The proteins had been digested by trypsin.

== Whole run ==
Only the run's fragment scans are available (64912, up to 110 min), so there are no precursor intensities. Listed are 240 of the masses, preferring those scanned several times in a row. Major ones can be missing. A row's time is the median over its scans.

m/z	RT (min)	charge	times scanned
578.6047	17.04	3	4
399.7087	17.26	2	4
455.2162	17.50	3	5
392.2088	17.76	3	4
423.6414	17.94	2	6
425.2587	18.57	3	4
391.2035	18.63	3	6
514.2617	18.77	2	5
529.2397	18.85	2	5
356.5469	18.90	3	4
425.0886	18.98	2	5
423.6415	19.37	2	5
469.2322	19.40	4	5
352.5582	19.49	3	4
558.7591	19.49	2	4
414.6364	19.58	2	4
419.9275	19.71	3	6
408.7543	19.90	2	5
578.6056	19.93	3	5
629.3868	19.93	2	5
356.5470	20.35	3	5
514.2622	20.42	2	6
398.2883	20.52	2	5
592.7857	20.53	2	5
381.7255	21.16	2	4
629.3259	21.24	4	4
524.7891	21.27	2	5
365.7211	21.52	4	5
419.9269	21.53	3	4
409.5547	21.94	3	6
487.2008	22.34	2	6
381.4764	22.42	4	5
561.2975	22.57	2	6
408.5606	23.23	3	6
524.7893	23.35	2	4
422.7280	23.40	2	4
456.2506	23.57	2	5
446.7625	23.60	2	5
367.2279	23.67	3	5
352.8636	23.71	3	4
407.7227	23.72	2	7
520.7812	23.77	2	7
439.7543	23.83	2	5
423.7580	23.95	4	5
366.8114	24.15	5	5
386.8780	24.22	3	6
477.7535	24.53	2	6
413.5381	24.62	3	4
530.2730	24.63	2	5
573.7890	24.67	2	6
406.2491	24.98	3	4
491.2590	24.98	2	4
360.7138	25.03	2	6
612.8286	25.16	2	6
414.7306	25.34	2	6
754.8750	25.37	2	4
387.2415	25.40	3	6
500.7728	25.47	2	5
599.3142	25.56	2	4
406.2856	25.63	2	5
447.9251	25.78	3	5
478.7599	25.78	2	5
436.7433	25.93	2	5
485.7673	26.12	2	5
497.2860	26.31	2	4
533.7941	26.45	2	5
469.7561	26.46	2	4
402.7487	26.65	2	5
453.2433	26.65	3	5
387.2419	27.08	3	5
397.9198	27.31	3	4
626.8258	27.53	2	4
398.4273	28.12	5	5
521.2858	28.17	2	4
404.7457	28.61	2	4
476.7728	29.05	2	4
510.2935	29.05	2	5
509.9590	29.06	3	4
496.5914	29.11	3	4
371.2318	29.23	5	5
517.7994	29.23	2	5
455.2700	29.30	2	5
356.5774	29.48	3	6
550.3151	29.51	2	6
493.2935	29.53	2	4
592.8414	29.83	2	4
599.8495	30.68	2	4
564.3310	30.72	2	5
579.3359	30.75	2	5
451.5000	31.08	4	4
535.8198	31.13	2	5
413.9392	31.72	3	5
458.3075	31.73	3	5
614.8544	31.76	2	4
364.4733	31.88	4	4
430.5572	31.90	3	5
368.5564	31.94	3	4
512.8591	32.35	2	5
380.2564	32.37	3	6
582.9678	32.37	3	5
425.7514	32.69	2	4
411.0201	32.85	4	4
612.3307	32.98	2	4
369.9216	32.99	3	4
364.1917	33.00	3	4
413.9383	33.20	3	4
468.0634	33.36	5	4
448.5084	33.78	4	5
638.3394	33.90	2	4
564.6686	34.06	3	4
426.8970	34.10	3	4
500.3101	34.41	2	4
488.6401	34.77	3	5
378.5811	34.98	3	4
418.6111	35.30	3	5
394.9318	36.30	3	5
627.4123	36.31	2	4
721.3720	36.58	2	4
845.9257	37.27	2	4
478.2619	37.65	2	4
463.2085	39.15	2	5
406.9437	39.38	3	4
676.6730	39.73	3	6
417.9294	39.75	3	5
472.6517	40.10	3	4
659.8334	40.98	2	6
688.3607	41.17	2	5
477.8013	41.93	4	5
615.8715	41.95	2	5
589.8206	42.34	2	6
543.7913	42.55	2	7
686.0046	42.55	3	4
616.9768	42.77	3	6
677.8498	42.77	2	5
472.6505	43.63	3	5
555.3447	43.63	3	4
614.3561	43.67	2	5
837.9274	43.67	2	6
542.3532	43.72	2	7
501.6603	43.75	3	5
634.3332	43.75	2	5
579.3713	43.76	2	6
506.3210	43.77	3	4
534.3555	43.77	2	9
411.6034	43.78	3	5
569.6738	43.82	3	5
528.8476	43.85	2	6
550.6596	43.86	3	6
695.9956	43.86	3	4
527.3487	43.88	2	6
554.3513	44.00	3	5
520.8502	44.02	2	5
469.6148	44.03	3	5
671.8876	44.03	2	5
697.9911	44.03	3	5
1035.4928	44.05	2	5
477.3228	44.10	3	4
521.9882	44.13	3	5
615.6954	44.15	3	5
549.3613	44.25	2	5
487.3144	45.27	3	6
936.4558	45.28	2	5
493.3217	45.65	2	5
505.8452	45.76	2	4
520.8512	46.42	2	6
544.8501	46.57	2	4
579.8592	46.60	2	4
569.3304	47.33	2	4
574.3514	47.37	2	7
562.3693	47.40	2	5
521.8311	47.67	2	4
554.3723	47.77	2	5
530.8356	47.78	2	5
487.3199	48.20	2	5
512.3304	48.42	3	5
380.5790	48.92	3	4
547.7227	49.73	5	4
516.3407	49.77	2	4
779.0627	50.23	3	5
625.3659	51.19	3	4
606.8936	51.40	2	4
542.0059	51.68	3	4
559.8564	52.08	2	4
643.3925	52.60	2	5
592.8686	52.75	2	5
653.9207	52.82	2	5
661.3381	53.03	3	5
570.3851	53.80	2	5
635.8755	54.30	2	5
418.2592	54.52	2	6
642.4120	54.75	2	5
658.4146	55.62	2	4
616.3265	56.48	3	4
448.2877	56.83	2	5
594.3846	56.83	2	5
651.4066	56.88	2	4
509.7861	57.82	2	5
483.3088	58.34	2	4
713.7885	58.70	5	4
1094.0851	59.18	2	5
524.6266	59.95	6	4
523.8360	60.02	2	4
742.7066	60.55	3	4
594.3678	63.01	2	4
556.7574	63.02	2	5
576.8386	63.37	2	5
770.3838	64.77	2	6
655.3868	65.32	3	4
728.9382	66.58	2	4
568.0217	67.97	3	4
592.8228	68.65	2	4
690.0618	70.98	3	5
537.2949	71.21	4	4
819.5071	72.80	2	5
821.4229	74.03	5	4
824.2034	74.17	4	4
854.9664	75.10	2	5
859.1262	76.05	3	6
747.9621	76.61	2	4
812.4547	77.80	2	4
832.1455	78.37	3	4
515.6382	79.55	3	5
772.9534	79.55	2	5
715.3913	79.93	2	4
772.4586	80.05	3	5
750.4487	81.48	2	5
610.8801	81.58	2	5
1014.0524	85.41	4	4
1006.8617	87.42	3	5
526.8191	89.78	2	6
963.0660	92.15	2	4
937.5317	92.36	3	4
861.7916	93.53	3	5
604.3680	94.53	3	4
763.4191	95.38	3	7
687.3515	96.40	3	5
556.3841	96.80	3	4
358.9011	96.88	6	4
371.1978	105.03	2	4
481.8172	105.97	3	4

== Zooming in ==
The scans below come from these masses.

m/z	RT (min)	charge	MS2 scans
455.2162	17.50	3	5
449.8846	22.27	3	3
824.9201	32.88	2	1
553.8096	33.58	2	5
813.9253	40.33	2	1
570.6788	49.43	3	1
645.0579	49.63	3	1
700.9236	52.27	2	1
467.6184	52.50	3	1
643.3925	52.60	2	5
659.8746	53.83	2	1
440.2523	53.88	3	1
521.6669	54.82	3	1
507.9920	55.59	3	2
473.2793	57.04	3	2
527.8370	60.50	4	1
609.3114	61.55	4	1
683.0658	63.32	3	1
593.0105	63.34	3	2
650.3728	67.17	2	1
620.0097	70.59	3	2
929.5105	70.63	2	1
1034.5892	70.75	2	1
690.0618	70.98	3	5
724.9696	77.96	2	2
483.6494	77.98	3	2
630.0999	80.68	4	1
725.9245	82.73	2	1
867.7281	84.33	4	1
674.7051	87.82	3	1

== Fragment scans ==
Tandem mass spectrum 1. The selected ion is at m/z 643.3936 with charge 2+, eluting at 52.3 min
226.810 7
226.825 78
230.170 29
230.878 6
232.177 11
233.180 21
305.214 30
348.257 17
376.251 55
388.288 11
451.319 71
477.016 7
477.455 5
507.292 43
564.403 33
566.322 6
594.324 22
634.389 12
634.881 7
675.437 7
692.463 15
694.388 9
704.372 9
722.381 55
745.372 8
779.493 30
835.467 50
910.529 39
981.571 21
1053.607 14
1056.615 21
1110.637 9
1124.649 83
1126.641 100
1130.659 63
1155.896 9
Ion assignments:
mz,ion
451.319,y1
376.251,b1
722.381,b5
835.467,b6
507.292,b2
910.529,y6
564.403,y2
779.493,y5
305.214,intact tag
594.324,b3
348.257,a1
692.463,y4
634.389,p-H2O++
694.388,a5
704.372,b5-H2O
634.881,p-NH3++
675.437,y4-NH3
566.322,a3
Rank 1: [TMTpro]-AMSGALK[TMTpro]
Certainty: leaning, 80%
Could also be: another sequence or form (doubtful, 20%)

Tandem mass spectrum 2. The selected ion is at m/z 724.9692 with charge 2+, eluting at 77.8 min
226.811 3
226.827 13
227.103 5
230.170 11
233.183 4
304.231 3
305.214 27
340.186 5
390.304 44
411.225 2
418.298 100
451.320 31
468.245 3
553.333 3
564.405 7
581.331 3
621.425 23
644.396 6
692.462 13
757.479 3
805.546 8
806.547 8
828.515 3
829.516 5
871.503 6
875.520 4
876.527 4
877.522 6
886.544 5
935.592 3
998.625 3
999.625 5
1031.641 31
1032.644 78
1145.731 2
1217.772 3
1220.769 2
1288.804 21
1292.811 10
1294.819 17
Ion assignments:
mz,ion
418.298,b1
390.304,a1
1031.641,y7
451.320,y1
305.214,intact tag
621.425,y3
692.462,y4
805.546,y5
564.405,y2
644.396,b3
340.186,int(PEL)
227.103,int(PE)
757.479,b4
468.245,int(PELAG)
828.515,b5
581.331,int(PELAGI)
998.625,b7
411.225,int(PELA)
Rank 1: [TMTpro]-IPELAGIK[TMTpro]
Certainty: confident, 99%
Could also be: n/a

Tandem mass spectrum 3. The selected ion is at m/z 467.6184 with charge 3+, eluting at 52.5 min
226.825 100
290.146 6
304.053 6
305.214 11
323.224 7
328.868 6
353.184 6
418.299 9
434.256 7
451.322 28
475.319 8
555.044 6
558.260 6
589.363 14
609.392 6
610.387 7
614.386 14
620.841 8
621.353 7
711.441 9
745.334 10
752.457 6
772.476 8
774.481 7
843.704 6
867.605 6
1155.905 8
Ion assignments:
mz,ion
451.322,y1
614.386,y2
589.363,b3
305.214,intact tag
418.299,b1
711.441,y3
475.319,b2
Rank 1: [TMTpro]-IGNTPYK[TMTpro]
Certainty: confident, 99%
Could also be: n/a

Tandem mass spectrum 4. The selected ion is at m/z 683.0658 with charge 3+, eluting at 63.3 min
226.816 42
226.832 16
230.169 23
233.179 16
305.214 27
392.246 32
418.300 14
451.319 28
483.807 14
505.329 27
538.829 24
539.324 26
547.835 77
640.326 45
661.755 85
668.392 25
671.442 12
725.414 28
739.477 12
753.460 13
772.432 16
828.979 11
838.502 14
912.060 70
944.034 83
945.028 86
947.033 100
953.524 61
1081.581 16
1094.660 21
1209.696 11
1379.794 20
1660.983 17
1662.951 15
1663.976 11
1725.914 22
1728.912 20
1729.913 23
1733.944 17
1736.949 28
Ion assignments:
mz,ion
547.835,y6++
953.524,b6
392.246,b1
725.414,b4
305.214,intact tag
505.329,b2
539.324,y6-NH3++
668.392,b3
1094.660,y6
1379.794,y9
1081.581,b7
838.502,b5
483.807,y5++
753.460,y3-NH3
1209.696,y7
Rank 1: [TMTpro]-SLYGLDQPVYK[TMTpro]R
Certainty: confident, 99%
Could also be: n/a

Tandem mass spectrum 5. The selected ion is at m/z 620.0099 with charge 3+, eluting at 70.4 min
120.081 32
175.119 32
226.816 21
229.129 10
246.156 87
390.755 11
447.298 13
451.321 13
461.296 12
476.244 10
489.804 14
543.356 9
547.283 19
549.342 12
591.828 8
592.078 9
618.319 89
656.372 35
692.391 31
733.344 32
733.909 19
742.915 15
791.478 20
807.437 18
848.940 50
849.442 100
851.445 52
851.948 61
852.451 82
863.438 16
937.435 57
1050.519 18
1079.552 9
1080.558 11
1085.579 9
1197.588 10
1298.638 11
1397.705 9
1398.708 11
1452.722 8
Ion assignments:
mz,ion
618.319,y6
246.156,y2
937.435,y9
656.372,b9++
120.081,F immonium
175.119,y1
733.344,y7
791.478,b4-NH3
547.283,y5
1050.519,y10
489.804,b6++
461.296,b5++
1298.638,y12
1398.708,y13 M+1
1197.588,y11
229.129,y2-NH3
476.244,y4
1397.705,y13
543.356,b2-NH3
Rank 1: [TMTpro]-RVTFLGFDAATEAR
Certainty: confident, 99%
Could also be: n/a

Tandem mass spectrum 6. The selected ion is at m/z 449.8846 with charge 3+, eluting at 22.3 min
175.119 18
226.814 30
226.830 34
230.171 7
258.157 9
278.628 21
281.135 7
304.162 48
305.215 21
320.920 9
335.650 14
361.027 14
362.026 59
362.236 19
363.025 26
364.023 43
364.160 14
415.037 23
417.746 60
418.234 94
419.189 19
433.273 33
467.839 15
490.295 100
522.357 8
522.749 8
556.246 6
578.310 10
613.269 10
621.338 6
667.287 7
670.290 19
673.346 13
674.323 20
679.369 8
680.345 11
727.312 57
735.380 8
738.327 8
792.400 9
Ion assignments:
mz,ion
490.295,b3
727.312,y7
304.162,y2
433.273,b2
278.628,y4++
305.215,intact tag
674.323,p++
670.290,y6
362.236,b1
419.189,y3
175.119,y1
335.650,y6++
364.160,y7++
613.269,y5
792.400,b7
522.749,b9++
735.380,b6
621.338,b4
556.246,y4
Rank 1: [TMTpro]-GAGMGGGHDER
Certainty: confident, 99%
Could also be: n/a

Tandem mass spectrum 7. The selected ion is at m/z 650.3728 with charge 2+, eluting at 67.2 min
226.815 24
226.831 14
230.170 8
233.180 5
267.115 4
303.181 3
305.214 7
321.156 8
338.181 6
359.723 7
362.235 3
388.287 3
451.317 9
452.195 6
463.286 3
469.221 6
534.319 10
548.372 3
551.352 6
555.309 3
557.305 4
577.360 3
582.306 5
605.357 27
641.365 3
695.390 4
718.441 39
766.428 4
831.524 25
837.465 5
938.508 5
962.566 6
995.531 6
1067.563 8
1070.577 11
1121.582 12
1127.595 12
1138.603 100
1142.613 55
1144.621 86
Ion assignments:
mz,ion
718.441,b5
605.357,b4
831.524,b6
534.319,b3
321.156,y2-NH3
305.214,intact tag
962.566,b7
469.221,y3
338.181,y2
452.195,y3-NH3
582.306,y4
837.465,y7
938.508,y8
766.428,y6
695.390,y5
463.286,b2
362.235,b1
641.365,p-H2O++
577.360,a4
Rank 1: [TMTpro]-GTAALLMYR
Certainty: confident, 99%
Could also be: n/a

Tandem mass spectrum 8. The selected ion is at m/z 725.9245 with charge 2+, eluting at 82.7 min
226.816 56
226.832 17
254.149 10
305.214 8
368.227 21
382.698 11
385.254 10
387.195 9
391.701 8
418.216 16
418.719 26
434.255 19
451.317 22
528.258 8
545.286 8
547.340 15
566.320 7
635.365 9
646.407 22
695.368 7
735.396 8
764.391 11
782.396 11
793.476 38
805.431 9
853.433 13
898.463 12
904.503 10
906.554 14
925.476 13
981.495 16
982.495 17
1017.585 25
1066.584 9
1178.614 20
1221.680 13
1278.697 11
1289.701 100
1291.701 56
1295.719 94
Ion assignments:
mz,ion
793.476,b4
1017.585,y8
646.407,b3
368.227,y3-NH3
434.255,b1
547.340,b2
906.554,b5
904.503,y7
385.254,y3
805.431,y6
1066.584,b6
305.214,intact tag
528.258,y4-NH3
545.286,y4
Rank 1: [TMTpro]-EIVFIC[Carbamidomethyl]PLR
Certainty: confident, 99%
Could also be: n/a

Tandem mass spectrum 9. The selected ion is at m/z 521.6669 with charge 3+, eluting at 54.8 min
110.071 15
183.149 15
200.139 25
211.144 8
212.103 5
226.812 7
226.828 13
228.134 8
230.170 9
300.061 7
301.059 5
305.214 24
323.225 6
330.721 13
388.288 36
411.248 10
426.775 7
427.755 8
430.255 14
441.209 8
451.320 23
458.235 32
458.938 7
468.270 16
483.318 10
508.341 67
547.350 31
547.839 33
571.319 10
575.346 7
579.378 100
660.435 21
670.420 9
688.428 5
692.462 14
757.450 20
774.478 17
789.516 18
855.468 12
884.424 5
Ion assignments:
mz,ion
579.378,y3
508.341,y2
547.839,b8-H2O++
547.350,int(K[TMTpro]N)
200.139,a2
305.214,intact tag
451.320,y1
660.435,b3
757.450,b4-NH3
789.516,y5
774.478,b4
183.149,int(PL-CO)
692.462,y4
330.721,b3++
211.144,int(PL)
228.134,b2
427.755,b5-NH3++
212.103,int(NP)
Rank 1: NLK[TMTpro]NPLAGK[TMTpro]
Certainty: confident, 99%
Could also be: n/a

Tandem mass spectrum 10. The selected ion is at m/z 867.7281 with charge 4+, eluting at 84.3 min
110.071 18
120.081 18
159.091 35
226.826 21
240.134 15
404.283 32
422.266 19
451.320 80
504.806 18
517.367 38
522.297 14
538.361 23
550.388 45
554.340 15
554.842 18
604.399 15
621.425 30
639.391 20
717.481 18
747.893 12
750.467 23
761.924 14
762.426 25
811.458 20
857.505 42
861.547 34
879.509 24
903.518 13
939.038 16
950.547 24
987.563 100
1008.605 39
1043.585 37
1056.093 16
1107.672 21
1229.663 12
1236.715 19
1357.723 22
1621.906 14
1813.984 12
Ion assignments:
mz,ion
987.563,y16++
857.505,b5
517.367,b2
1043.585,b6
159.091,W immonium
404.283,b1
538.361,y6++
1357.723,b8
811.458,y12++
639.391,y8++
110.071,H immonium
939.038,y15++
1056.093,y17++
240.134,int(PAA)
522.297,y11+++
1621.906,y12
903.518,y14++
747.893,b9++
1229.663,b7
Rank 1: [TMTpro]-VLPENWWQHPAALGATDSDIEIIK[TMTpro]R
Certainty: confident, 99%
Could also be: n/a
Likely co-fragmented peptide: [TMTpro]-VVTLSGFVESQAQAEEAVK[TMTpro], charge 3, m/z 867.48; its peaks: y1 451.320, y2 550.388, b3 604.399, y3 621.425, b4 717.481, y4 750.467, y5 879.509, y6 950.547, b7 1008.605, b8 1107.672, b9 1236.715

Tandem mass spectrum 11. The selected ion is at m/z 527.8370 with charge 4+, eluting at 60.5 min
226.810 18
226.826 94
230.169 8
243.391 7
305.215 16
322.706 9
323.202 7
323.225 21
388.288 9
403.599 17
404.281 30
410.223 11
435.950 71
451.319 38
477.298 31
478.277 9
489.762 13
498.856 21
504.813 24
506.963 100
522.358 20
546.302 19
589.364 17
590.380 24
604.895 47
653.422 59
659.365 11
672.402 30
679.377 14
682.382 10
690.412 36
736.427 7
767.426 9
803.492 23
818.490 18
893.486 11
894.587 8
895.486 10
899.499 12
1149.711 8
Ion assignments:
mz,ion
435.950,y6+++
653.422,y6++
604.895,y5++
451.319,y1
690.412,b4
672.402,b4-H2O
404.281,b1
803.492,b5
498.856,y3++
589.364,b3
403.599,y5+++
305.215,intact tag
Rank 1: [TMTpro]-VQGTLPPDK[TMTpro]LK[TMTpro]
Certainty: confident, 99%
Could also be: n/a

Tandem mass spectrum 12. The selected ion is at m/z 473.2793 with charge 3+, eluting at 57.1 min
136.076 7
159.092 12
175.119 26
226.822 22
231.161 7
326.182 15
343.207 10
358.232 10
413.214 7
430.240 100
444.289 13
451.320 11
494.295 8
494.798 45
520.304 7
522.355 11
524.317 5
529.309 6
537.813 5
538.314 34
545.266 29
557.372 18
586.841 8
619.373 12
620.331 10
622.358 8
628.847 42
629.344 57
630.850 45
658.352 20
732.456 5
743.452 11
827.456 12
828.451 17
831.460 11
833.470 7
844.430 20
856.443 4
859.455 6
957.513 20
Ion assignments:
mz,ion
430.240,y4
494.798,b5++
538.314,b6++
545.266,y5
175.119,y1
957.513,y8
658.352,y6
844.430,y7
557.372,b2-NH3
326.182,y3-NH3
159.092,W immonium
743.452,b3-NH3
343.207,y3
586.841,b7++
622.358,b8++
231.161,b1++
413.214,y4-NH3
529.309,b6-H2O++
Rank 1: [TMTpro]-RLWIDSPAR
Certainty: confident, 99%
Could also be: n/a

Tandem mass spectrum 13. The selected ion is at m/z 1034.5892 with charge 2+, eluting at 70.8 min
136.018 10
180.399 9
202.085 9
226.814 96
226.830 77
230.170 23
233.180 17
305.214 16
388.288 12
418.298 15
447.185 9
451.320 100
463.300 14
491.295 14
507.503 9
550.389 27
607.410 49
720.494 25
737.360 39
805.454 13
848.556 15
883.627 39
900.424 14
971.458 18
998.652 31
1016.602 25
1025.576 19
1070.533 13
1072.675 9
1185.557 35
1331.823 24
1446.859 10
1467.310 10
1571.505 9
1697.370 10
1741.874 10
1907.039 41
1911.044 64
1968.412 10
Ion assignments:
mz,ion
451.320,y1
737.360,b3
883.627,y2
1185.557,b7
998.652,y3
1331.823,y6
1025.576,p-H2O++
971.458,b5
305.214,intact tag
463.300,a1
900.424,b4
491.295,b1
1070.533,b6
1446.859,y7
Rank 1: [TMTpro]-WMDYAVDK[TMTpro]K[TMTpro]
Certainty: confident, 99%
Could also be: n/a

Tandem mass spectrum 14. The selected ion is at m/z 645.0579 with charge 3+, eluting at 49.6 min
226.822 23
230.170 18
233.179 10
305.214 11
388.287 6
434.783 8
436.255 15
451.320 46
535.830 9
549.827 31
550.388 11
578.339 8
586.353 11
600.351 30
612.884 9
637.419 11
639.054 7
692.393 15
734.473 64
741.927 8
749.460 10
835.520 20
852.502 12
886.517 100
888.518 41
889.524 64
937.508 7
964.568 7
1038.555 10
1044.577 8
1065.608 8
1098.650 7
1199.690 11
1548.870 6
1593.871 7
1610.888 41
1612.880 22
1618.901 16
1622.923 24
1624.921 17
Ion assignments:
mz,ion
734.473,y4
451.320,y1
549.827,b4++
600.351,b5++
835.520,y5
436.255,b1
692.393,b7++
637.419,y3
550.388,y2
305.214,intact tag
1199.690,b5
749.460,y8++
741.927,b8++
1065.608,y7
434.783,b2++
639.054,p-H2O+++
964.568,y6
1098.650,b4
Rank 1: [TMTpro]-MK[TMTpro]TETPSVK[TMTpro]
Certainty: confident, 99%
Could also be: n/a

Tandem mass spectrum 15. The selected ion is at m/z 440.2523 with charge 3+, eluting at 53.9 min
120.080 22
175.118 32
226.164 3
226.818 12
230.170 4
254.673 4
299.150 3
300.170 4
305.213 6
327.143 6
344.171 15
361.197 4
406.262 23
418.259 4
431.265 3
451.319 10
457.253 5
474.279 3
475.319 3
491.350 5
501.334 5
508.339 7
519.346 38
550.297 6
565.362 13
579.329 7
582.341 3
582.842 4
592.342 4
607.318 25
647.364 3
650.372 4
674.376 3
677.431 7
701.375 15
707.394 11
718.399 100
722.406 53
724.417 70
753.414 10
Ion assignments:
mz,ion
607.318,b4
120.080,F immonium
565.362,y3
451.319,y1
508.339,y2
305.213,intact tag
550.297,b3
254.673,y2++
226.164,y1++
Rank 1: [TMTpro]-MGGGFGGK[TMTpro]
Certainty: confident, 98%
Could also be: n/a

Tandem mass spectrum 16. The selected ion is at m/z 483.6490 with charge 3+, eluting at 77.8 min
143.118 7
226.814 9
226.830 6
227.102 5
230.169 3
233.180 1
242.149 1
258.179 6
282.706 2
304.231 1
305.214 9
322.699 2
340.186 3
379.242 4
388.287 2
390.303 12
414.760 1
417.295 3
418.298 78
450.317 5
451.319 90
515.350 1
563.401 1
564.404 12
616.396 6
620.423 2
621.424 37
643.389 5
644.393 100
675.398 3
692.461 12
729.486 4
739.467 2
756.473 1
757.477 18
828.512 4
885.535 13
The same neutral mass as scan 2, in a different charge state and at about the same time. The peaks in common include scan 2's b1, b3, b4, b5, y1, y2, y3 and y4.
Ion assignments:
mz,ion
644.393,b3
451.319,y1
418.298,b1
621.424,y3
757.477,b4
885.535,b6
564.404,y2
390.303,a1
692.461,y4
305.214,intact tag
616.396,a3
227.102,int(PE)
828.512,b5
729.486,a4
340.186,int(PEL)
739.467,b4-H2O
282.706,y2++
242.149,int(LAG)
515.350,b2
Rank 1: [TMTpro]-IPELAGIK[TMTpro]
Certainty: confident, 99%
Could also be: n/a

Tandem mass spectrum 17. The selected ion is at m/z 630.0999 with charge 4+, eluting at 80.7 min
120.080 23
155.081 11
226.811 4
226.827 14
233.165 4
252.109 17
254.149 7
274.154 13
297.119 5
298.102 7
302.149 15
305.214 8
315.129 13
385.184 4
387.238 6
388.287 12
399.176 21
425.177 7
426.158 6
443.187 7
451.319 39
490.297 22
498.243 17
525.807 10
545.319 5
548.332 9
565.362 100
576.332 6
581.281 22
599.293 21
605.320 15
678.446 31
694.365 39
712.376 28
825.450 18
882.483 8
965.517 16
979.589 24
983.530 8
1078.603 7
Ion assignments:
mz,ion
565.362,y2
451.319,y1
694.365,b6-H2O
678.446,y3
712.376,b6
979.589,y6
120.080,F immonium
581.281,b5-H2O
490.297,y6++
399.176,b3
599.293,b5
252.109,b2
498.243,b4
965.517,b9-H2O
302.149,int(PGF)
315.129,int(QGE)
155.081,int(PG)
548.332,y2-NH3
305.214,intact tag
983.530,b9
882.483,b8
1078.603,b10-H2O
443.187,int(QGEQ)
297.119,int(QGE-H2O)
Rank 1: NHFVTILGTIQGEQPGFINK[TMTpro]
Certainty: confident, 99%
Could also be: n/a

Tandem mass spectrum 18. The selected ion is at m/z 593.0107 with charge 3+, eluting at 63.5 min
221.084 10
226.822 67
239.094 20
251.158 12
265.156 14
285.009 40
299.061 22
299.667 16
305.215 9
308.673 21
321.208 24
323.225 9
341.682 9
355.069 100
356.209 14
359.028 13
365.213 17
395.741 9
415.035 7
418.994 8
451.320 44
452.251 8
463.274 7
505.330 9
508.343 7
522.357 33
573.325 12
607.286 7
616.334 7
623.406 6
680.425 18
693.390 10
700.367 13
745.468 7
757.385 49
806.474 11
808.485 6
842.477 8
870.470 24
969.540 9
Ion assignments:
mz,ion
757.385,b4
451.320,y1
522.357,y2
870.470,b5
680.425,y4
700.367,b3
806.474,b5-CH4SO
693.390,b4-CH4SO
969.540,b6
395.741,y5-H2O++
305.215,intact tag
505.330,y2-NH3
452.251,b1
842.477,a5
808.485,y5
623.406,y3
Rank 1: [TMTpro]-M[Oxidation]FTGIVQGTAK[TMTpro]
Certainty: confident, 99%
Could also be: n/a

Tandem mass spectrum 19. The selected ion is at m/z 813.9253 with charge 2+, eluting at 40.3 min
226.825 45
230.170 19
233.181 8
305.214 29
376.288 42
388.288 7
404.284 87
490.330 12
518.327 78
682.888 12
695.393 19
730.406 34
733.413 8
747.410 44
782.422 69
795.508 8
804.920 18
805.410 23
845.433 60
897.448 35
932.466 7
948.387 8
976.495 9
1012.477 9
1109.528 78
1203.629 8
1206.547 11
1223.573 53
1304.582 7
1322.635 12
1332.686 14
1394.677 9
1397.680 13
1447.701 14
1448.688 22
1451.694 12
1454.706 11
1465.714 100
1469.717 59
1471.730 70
Ion assignments:
mz,ion
404.284,b1
1109.528,y7
518.327,b2
782.422,y4
845.433,b5
1223.573,y8
747.410,b8++
376.288,a1
897.448,y5
730.406,b4
305.214,intact tag
805.410,p-NH3++
695.393,y3
804.920,p-H2O++
490.330,a2
682.888,b7++
1206.547,y8-NH3
1012.477,y6
976.495,int(PDDSK[TMTpro]E)
932.466,b6
Rank 1: [TMTpro]-VNPDDSK[TMTpro]ED
Certainty: confident, 99%
Could also be: n/a

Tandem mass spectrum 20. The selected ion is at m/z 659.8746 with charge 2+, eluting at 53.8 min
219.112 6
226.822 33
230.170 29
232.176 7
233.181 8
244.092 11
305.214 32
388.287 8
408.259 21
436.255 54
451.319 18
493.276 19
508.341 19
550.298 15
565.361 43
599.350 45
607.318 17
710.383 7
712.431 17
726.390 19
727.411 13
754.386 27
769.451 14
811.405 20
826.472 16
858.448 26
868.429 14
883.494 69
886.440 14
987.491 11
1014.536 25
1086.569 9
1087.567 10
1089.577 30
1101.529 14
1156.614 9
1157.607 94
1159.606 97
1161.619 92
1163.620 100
The same neutral mass as scan 15, in a different charge state and at about the same time. Recurring here: that scan's b3, b4, y1, y2 and y3.
Ion assignments:
mz,ion
883.494,y7
436.255,b1
565.361,y3
305.214,intact tag
754.386,b5
408.259,a1
811.405,b6
508.341,y2
493.276,b2
726.390,a5
451.319,y1
712.431,y4
607.318,b4
826.472,y6
550.298,b3
868.429,b7
769.451,y5
Rank 1: [TMTpro]-MGGGFGGK[TMTpro]
Certainty: confident, 99%
Could also be: n/a

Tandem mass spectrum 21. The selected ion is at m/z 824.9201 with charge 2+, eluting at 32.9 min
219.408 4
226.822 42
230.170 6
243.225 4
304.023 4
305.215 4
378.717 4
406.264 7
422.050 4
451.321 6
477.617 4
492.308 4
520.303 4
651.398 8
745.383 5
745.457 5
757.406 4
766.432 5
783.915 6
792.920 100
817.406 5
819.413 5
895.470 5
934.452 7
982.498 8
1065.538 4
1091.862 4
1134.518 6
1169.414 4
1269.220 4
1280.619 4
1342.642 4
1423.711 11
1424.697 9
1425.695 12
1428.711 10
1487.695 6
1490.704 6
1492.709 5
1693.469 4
Ion assignments:
mz,ion
792.920,p-CH4SO++
651.398,y3
982.498,y6
406.264,b1
1134.518,b8-CH4SO
451.321,y1
819.413,b5-CH4SO
895.470,y5
766.432,y4
305.215,intact tag
520.303,b2
1065.538,y7-CH4SO
492.308,a2
Rank 1: [TMTpro]-TNM[Oxidation]SEDEAK[TMTpro]
Certainty: fairly confident, 90%
Could also be: n/a

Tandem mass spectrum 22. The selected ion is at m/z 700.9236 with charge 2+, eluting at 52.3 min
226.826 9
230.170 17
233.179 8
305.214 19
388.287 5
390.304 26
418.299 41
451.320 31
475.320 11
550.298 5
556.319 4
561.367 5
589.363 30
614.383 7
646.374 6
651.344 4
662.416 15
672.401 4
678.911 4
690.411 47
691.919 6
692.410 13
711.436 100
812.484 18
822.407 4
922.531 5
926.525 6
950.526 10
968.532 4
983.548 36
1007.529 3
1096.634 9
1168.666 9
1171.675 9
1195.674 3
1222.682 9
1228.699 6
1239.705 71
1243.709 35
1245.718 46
Same neutral mass as scan 3, at another charge and at about the same time. The peaks in common include that scan's b1, b2, b3, y1, y2 and y3.
Ion assignments:
mz,ion
711.436,y3
690.411,b4
418.299,b1
983.548,y6
451.320,y1
589.363,b3
390.304,a1
305.214,intact tag
812.484,y4
662.416,a4
692.410,p-NH3++
475.320,b2
950.526,b6
614.383,y2
926.525,y5
691.919,p-H2O++
561.367,a3
922.531,a6
672.401,b4-H2O
Rank 1: [TMTpro]-IGNTPYK[TMTpro]
Certainty: confident, 99%
Could also be: n/a

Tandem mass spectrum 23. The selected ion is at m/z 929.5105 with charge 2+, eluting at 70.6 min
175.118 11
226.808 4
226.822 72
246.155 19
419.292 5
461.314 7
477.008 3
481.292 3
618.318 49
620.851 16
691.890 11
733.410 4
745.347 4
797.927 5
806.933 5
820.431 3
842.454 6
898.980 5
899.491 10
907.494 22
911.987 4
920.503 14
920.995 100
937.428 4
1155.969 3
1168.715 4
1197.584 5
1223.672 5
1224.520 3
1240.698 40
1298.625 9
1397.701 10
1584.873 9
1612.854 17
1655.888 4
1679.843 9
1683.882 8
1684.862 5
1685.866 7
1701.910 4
The same neutral mass as scan 5, in a different charge state and at about the same time. Shared peaks include that scan's y1, y2, y6, y9, y11, y12 and y13.
Ion assignments:
mz,ion
920.995,p-NH3++
618.318,y6
1240.698,b8
246.155,y2
1612.854,b12
620.851,b8++
920.503,p-H2O++
691.890,b10++
175.118,y1
1397.701,y13
1584.873,a12
1298.625,y12
1683.882,b13
461.314,b1
842.454,b13++
806.933,b12++
1197.584,y11
1223.672,b8-NH3
797.927,b12-H2O++
937.428,y9
733.410,b11-H2O++
Rank 1: [TMTpro]-RVTFLGFDAATEAR
Certainty: confident, 99%
Could also be: n/a

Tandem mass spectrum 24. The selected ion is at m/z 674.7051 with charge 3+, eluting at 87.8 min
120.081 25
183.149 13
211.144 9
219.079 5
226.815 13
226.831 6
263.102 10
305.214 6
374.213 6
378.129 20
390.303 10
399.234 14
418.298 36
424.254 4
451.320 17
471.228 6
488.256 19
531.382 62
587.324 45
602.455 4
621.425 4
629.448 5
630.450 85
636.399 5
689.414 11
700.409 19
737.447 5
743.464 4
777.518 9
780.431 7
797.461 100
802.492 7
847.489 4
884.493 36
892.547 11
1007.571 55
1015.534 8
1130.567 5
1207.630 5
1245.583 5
Ion assignments:
mz,ion
797.461,y7
630.450,b3
531.382,b2
1007.571,b6
587.324,y5
418.298,b1
884.493,y8
120.081,F immonium
378.129,int(FDD)
700.409,y6
488.256,y4
399.234,y7++
183.149,int(PI-CO)
892.547,b5
390.303,a1
263.102,int(FD)
211.144,int(PI)
777.518,b4
1015.534,y9
780.431,y7-NH3
374.213,y3
305.214,intact tag
471.228,y4-NH3
219.079,int(MS)
1207.630,b8-H2O
1245.583,y11
1130.567,y10
602.455,a3
424.254,int(PIVN)
Rank 1: [TMTpro]-ILVFDDMSPIVNAQR
Certainty: confident, 99%
Could also be: n/a

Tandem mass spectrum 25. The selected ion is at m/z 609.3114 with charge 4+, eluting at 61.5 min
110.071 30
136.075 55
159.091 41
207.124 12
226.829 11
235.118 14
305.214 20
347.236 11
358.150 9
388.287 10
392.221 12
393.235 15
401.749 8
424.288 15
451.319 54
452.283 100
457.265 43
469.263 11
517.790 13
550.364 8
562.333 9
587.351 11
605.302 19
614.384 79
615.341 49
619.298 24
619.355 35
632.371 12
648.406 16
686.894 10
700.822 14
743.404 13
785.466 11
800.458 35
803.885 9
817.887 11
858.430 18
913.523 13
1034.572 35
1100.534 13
Ion assignments:
mz,ion
452.283,b1
614.384,y2
136.075,Y immonium
451.319,y1
615.341,b2
159.091,W immonium
1034.572,y5
800.458,y3
110.071,H immonium
619.298,b8++
305.214,intact tag
858.430,b4
424.288,a1
235.118,int(PH)
517.790,y5++
1100.534,b7
743.404,b3
392.221,y3-NH3++
207.124,int(PH-CO)
587.351,a2
469.263,y4++
817.887,b11++
358.150,int(GHY)
Rank 1: [TMTpro]-FYQDGQGHYPHWYK[TMTpro]
Certainty: confident, 99%
Could also be: n/a

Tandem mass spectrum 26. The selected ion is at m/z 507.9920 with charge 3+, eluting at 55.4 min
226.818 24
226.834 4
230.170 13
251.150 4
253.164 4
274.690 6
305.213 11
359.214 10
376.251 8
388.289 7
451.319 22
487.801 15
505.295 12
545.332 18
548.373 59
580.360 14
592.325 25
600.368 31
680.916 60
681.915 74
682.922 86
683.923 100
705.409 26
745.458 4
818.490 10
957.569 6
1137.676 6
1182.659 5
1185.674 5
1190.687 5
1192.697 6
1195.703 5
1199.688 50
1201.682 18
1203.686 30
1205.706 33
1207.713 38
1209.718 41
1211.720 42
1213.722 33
Ion assignments:
mz,ion
548.373,y2
705.409,b4
592.325,b3
451.319,y1
487.801,b6++
505.295,b2
305.213,intact tag
818.490,b5
376.251,b1
274.690,y2++
957.569,b6-NH3
Rank 1: [TMTpro]-AESLLRPK[TMTpro]
Certainty: confident, 99%
Could also be: n/a

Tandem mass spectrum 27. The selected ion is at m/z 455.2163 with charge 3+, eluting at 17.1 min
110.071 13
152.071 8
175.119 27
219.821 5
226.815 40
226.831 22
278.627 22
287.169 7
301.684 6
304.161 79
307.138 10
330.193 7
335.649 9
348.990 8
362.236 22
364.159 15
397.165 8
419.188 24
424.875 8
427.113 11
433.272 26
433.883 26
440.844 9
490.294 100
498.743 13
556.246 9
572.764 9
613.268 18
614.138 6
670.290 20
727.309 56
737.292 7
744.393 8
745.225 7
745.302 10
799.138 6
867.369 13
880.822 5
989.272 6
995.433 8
Compared with scan 6, the neutral mass is about 16.00 Da heavier. Recurring here: that scan's y3, y4, y4++, y5, y6, y6++, y7 and y7++.
Ion assignments:
mz,ion
490.294,b3
304.161,y2
727.309,y7
175.119,y1
433.883,p-CH4SO+++
433.272,b2
419.188,y3
278.627,y4++
362.236,b1
670.290,y6
613.268,y5
364.159,y7++
867.369,y9-CH4SO
110.071,H immonium
307.138,y5++
556.246,y4
335.649,y6++
744.393,b7-CH4SO
Rank 1: [TMTpro]-GAGM[Oxidation]GGGHDER
Certainty: confident, 99%
Could also be: n/a

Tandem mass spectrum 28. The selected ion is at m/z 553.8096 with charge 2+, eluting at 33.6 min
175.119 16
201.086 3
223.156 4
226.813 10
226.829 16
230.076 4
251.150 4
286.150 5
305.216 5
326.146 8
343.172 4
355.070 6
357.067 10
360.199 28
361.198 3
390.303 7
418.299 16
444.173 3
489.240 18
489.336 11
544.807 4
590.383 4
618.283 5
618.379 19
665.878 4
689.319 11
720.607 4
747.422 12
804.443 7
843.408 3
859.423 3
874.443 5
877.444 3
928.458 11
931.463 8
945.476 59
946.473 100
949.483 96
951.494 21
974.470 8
Ion assignments:
mz,ion
360.199,y3
618.379,b3
489.240,y4
175.119,y1
418.299,b1
747.422,b4
689.319,y6
489.336,b2
390.303,a1
804.443,b5
618.283,y5
305.216,intact tag
286.150,y2-NH3
590.383,a3
544.807,p-H2O++
343.172,y3-NH3
444.173,int(EEGQ)
Rank 1: [TMTpro]-IAEEGQR
Certainty: fairly confident, 95%
Could also be: n/a

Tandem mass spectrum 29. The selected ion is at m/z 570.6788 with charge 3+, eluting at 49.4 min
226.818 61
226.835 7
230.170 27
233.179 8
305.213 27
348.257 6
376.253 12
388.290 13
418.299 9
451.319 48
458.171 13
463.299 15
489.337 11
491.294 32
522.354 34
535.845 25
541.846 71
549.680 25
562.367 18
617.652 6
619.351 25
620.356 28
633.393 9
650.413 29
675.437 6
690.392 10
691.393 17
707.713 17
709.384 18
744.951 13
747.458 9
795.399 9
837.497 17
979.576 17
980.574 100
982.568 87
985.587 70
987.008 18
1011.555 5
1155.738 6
Ion assignments: -
Rank 1: no peptide assigned

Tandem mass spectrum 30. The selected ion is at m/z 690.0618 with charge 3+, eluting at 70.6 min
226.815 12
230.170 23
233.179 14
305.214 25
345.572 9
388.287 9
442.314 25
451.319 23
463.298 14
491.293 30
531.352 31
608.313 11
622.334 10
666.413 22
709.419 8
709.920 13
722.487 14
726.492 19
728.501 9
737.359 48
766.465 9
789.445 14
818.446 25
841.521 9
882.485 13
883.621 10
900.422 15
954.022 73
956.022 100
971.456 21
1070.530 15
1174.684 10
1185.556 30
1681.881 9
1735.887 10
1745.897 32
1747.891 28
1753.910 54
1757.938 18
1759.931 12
The same neutral mass as scan 13, in a different charge state and at about the same time. Recurring here: that scan's b1, b3, b4, b5, b6, b7, y1 and y2.
Ion assignments:
mz,ion
737.359,b3
491.293,b1
1185.556,b7
442.314,y2++
305.214,intact tag
451.319,y1
666.413,y6++
971.456,b5
900.422,b4
1070.530,b6
463.298,a1
789.445,y8++
622.334,b2
883.621,y2
Rank 1: [TMTpro]-WMDYAVDK[TMTpro]K[TMTpro]
Certainty: confident, 99%
Could also be: n/a

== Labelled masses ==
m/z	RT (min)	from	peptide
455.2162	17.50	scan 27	[TMTpro]-GAGM[Oxidation]GGGHDER
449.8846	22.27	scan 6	[TMTpro]-GAGMGGGHDER
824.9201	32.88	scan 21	[TMTpro]-TNM[Oxidation]SEDEAK[TMTpro]
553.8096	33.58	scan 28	[TMTpro]-IAEEGQR
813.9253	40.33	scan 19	[TMTpro]-VNPDDSK[TMTpro]ED
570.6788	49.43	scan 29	unknown
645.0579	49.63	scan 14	[TMTpro]-MK[TMTpro]TETPSVK[TMTpro]
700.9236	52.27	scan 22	[TMTpro]-IGNTPYK[TMTpro]
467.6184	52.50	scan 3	[TMTpro]-IGNTPYK[TMTpro]
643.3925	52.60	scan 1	[TMTpro]-AMSGALK[TMTpro] (uncertain)
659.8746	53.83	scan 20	[TMTpro]-MGGGFGGK[TMTpro]
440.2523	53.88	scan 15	[TMTpro]-MGGGFGGK[TMTpro]
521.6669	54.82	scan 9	NLK[TMTpro]NPLAGK[TMTpro]
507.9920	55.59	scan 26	[TMTpro]-AESLLRPK[TMTpro]
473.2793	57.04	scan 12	[TMTpro]-RLWIDSPAR
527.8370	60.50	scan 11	[TMTpro]-VQGTLPPDK[TMTpro]LK[TMTpro]
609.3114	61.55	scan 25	[TMTpro]-FYQDGQGHYPHWYK[TMTpro]
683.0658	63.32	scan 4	[TMTpro]-SLYGLDQPVYK[TMTpro]R
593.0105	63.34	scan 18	[TMTpro]-M[Oxidation]FTGIVQGTAK[TMTpro]
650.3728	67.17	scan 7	[TMTpro]-GTAALLMYR
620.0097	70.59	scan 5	[TMTpro]-RVTFLGFDAATEAR
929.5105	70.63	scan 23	[TMTpro]-RVTFLGFDAATEAR
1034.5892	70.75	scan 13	[TMTpro]-WMDYAVDK[TMTpro]K[TMTpro]
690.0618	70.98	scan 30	[TMTpro]-WMDYAVDK[TMTpro]K[TMTpro]
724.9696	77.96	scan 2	[TMTpro]-IPELAGIK[TMTpro]
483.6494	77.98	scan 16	[TMTpro]-IPELAGIK[TMTpro]
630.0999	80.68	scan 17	NHFVTILGTIQGEQPGFINK[TMTpro]
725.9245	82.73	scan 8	[TMTpro]-EIVFIC[Carbamidomethyl]PLR
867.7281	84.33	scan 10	[TMTpro]-VLPENWWQHPAALGATDSDIEIIK[TMTpro]R
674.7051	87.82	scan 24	[TMTpro]-ILVFDDMSPIVNAQR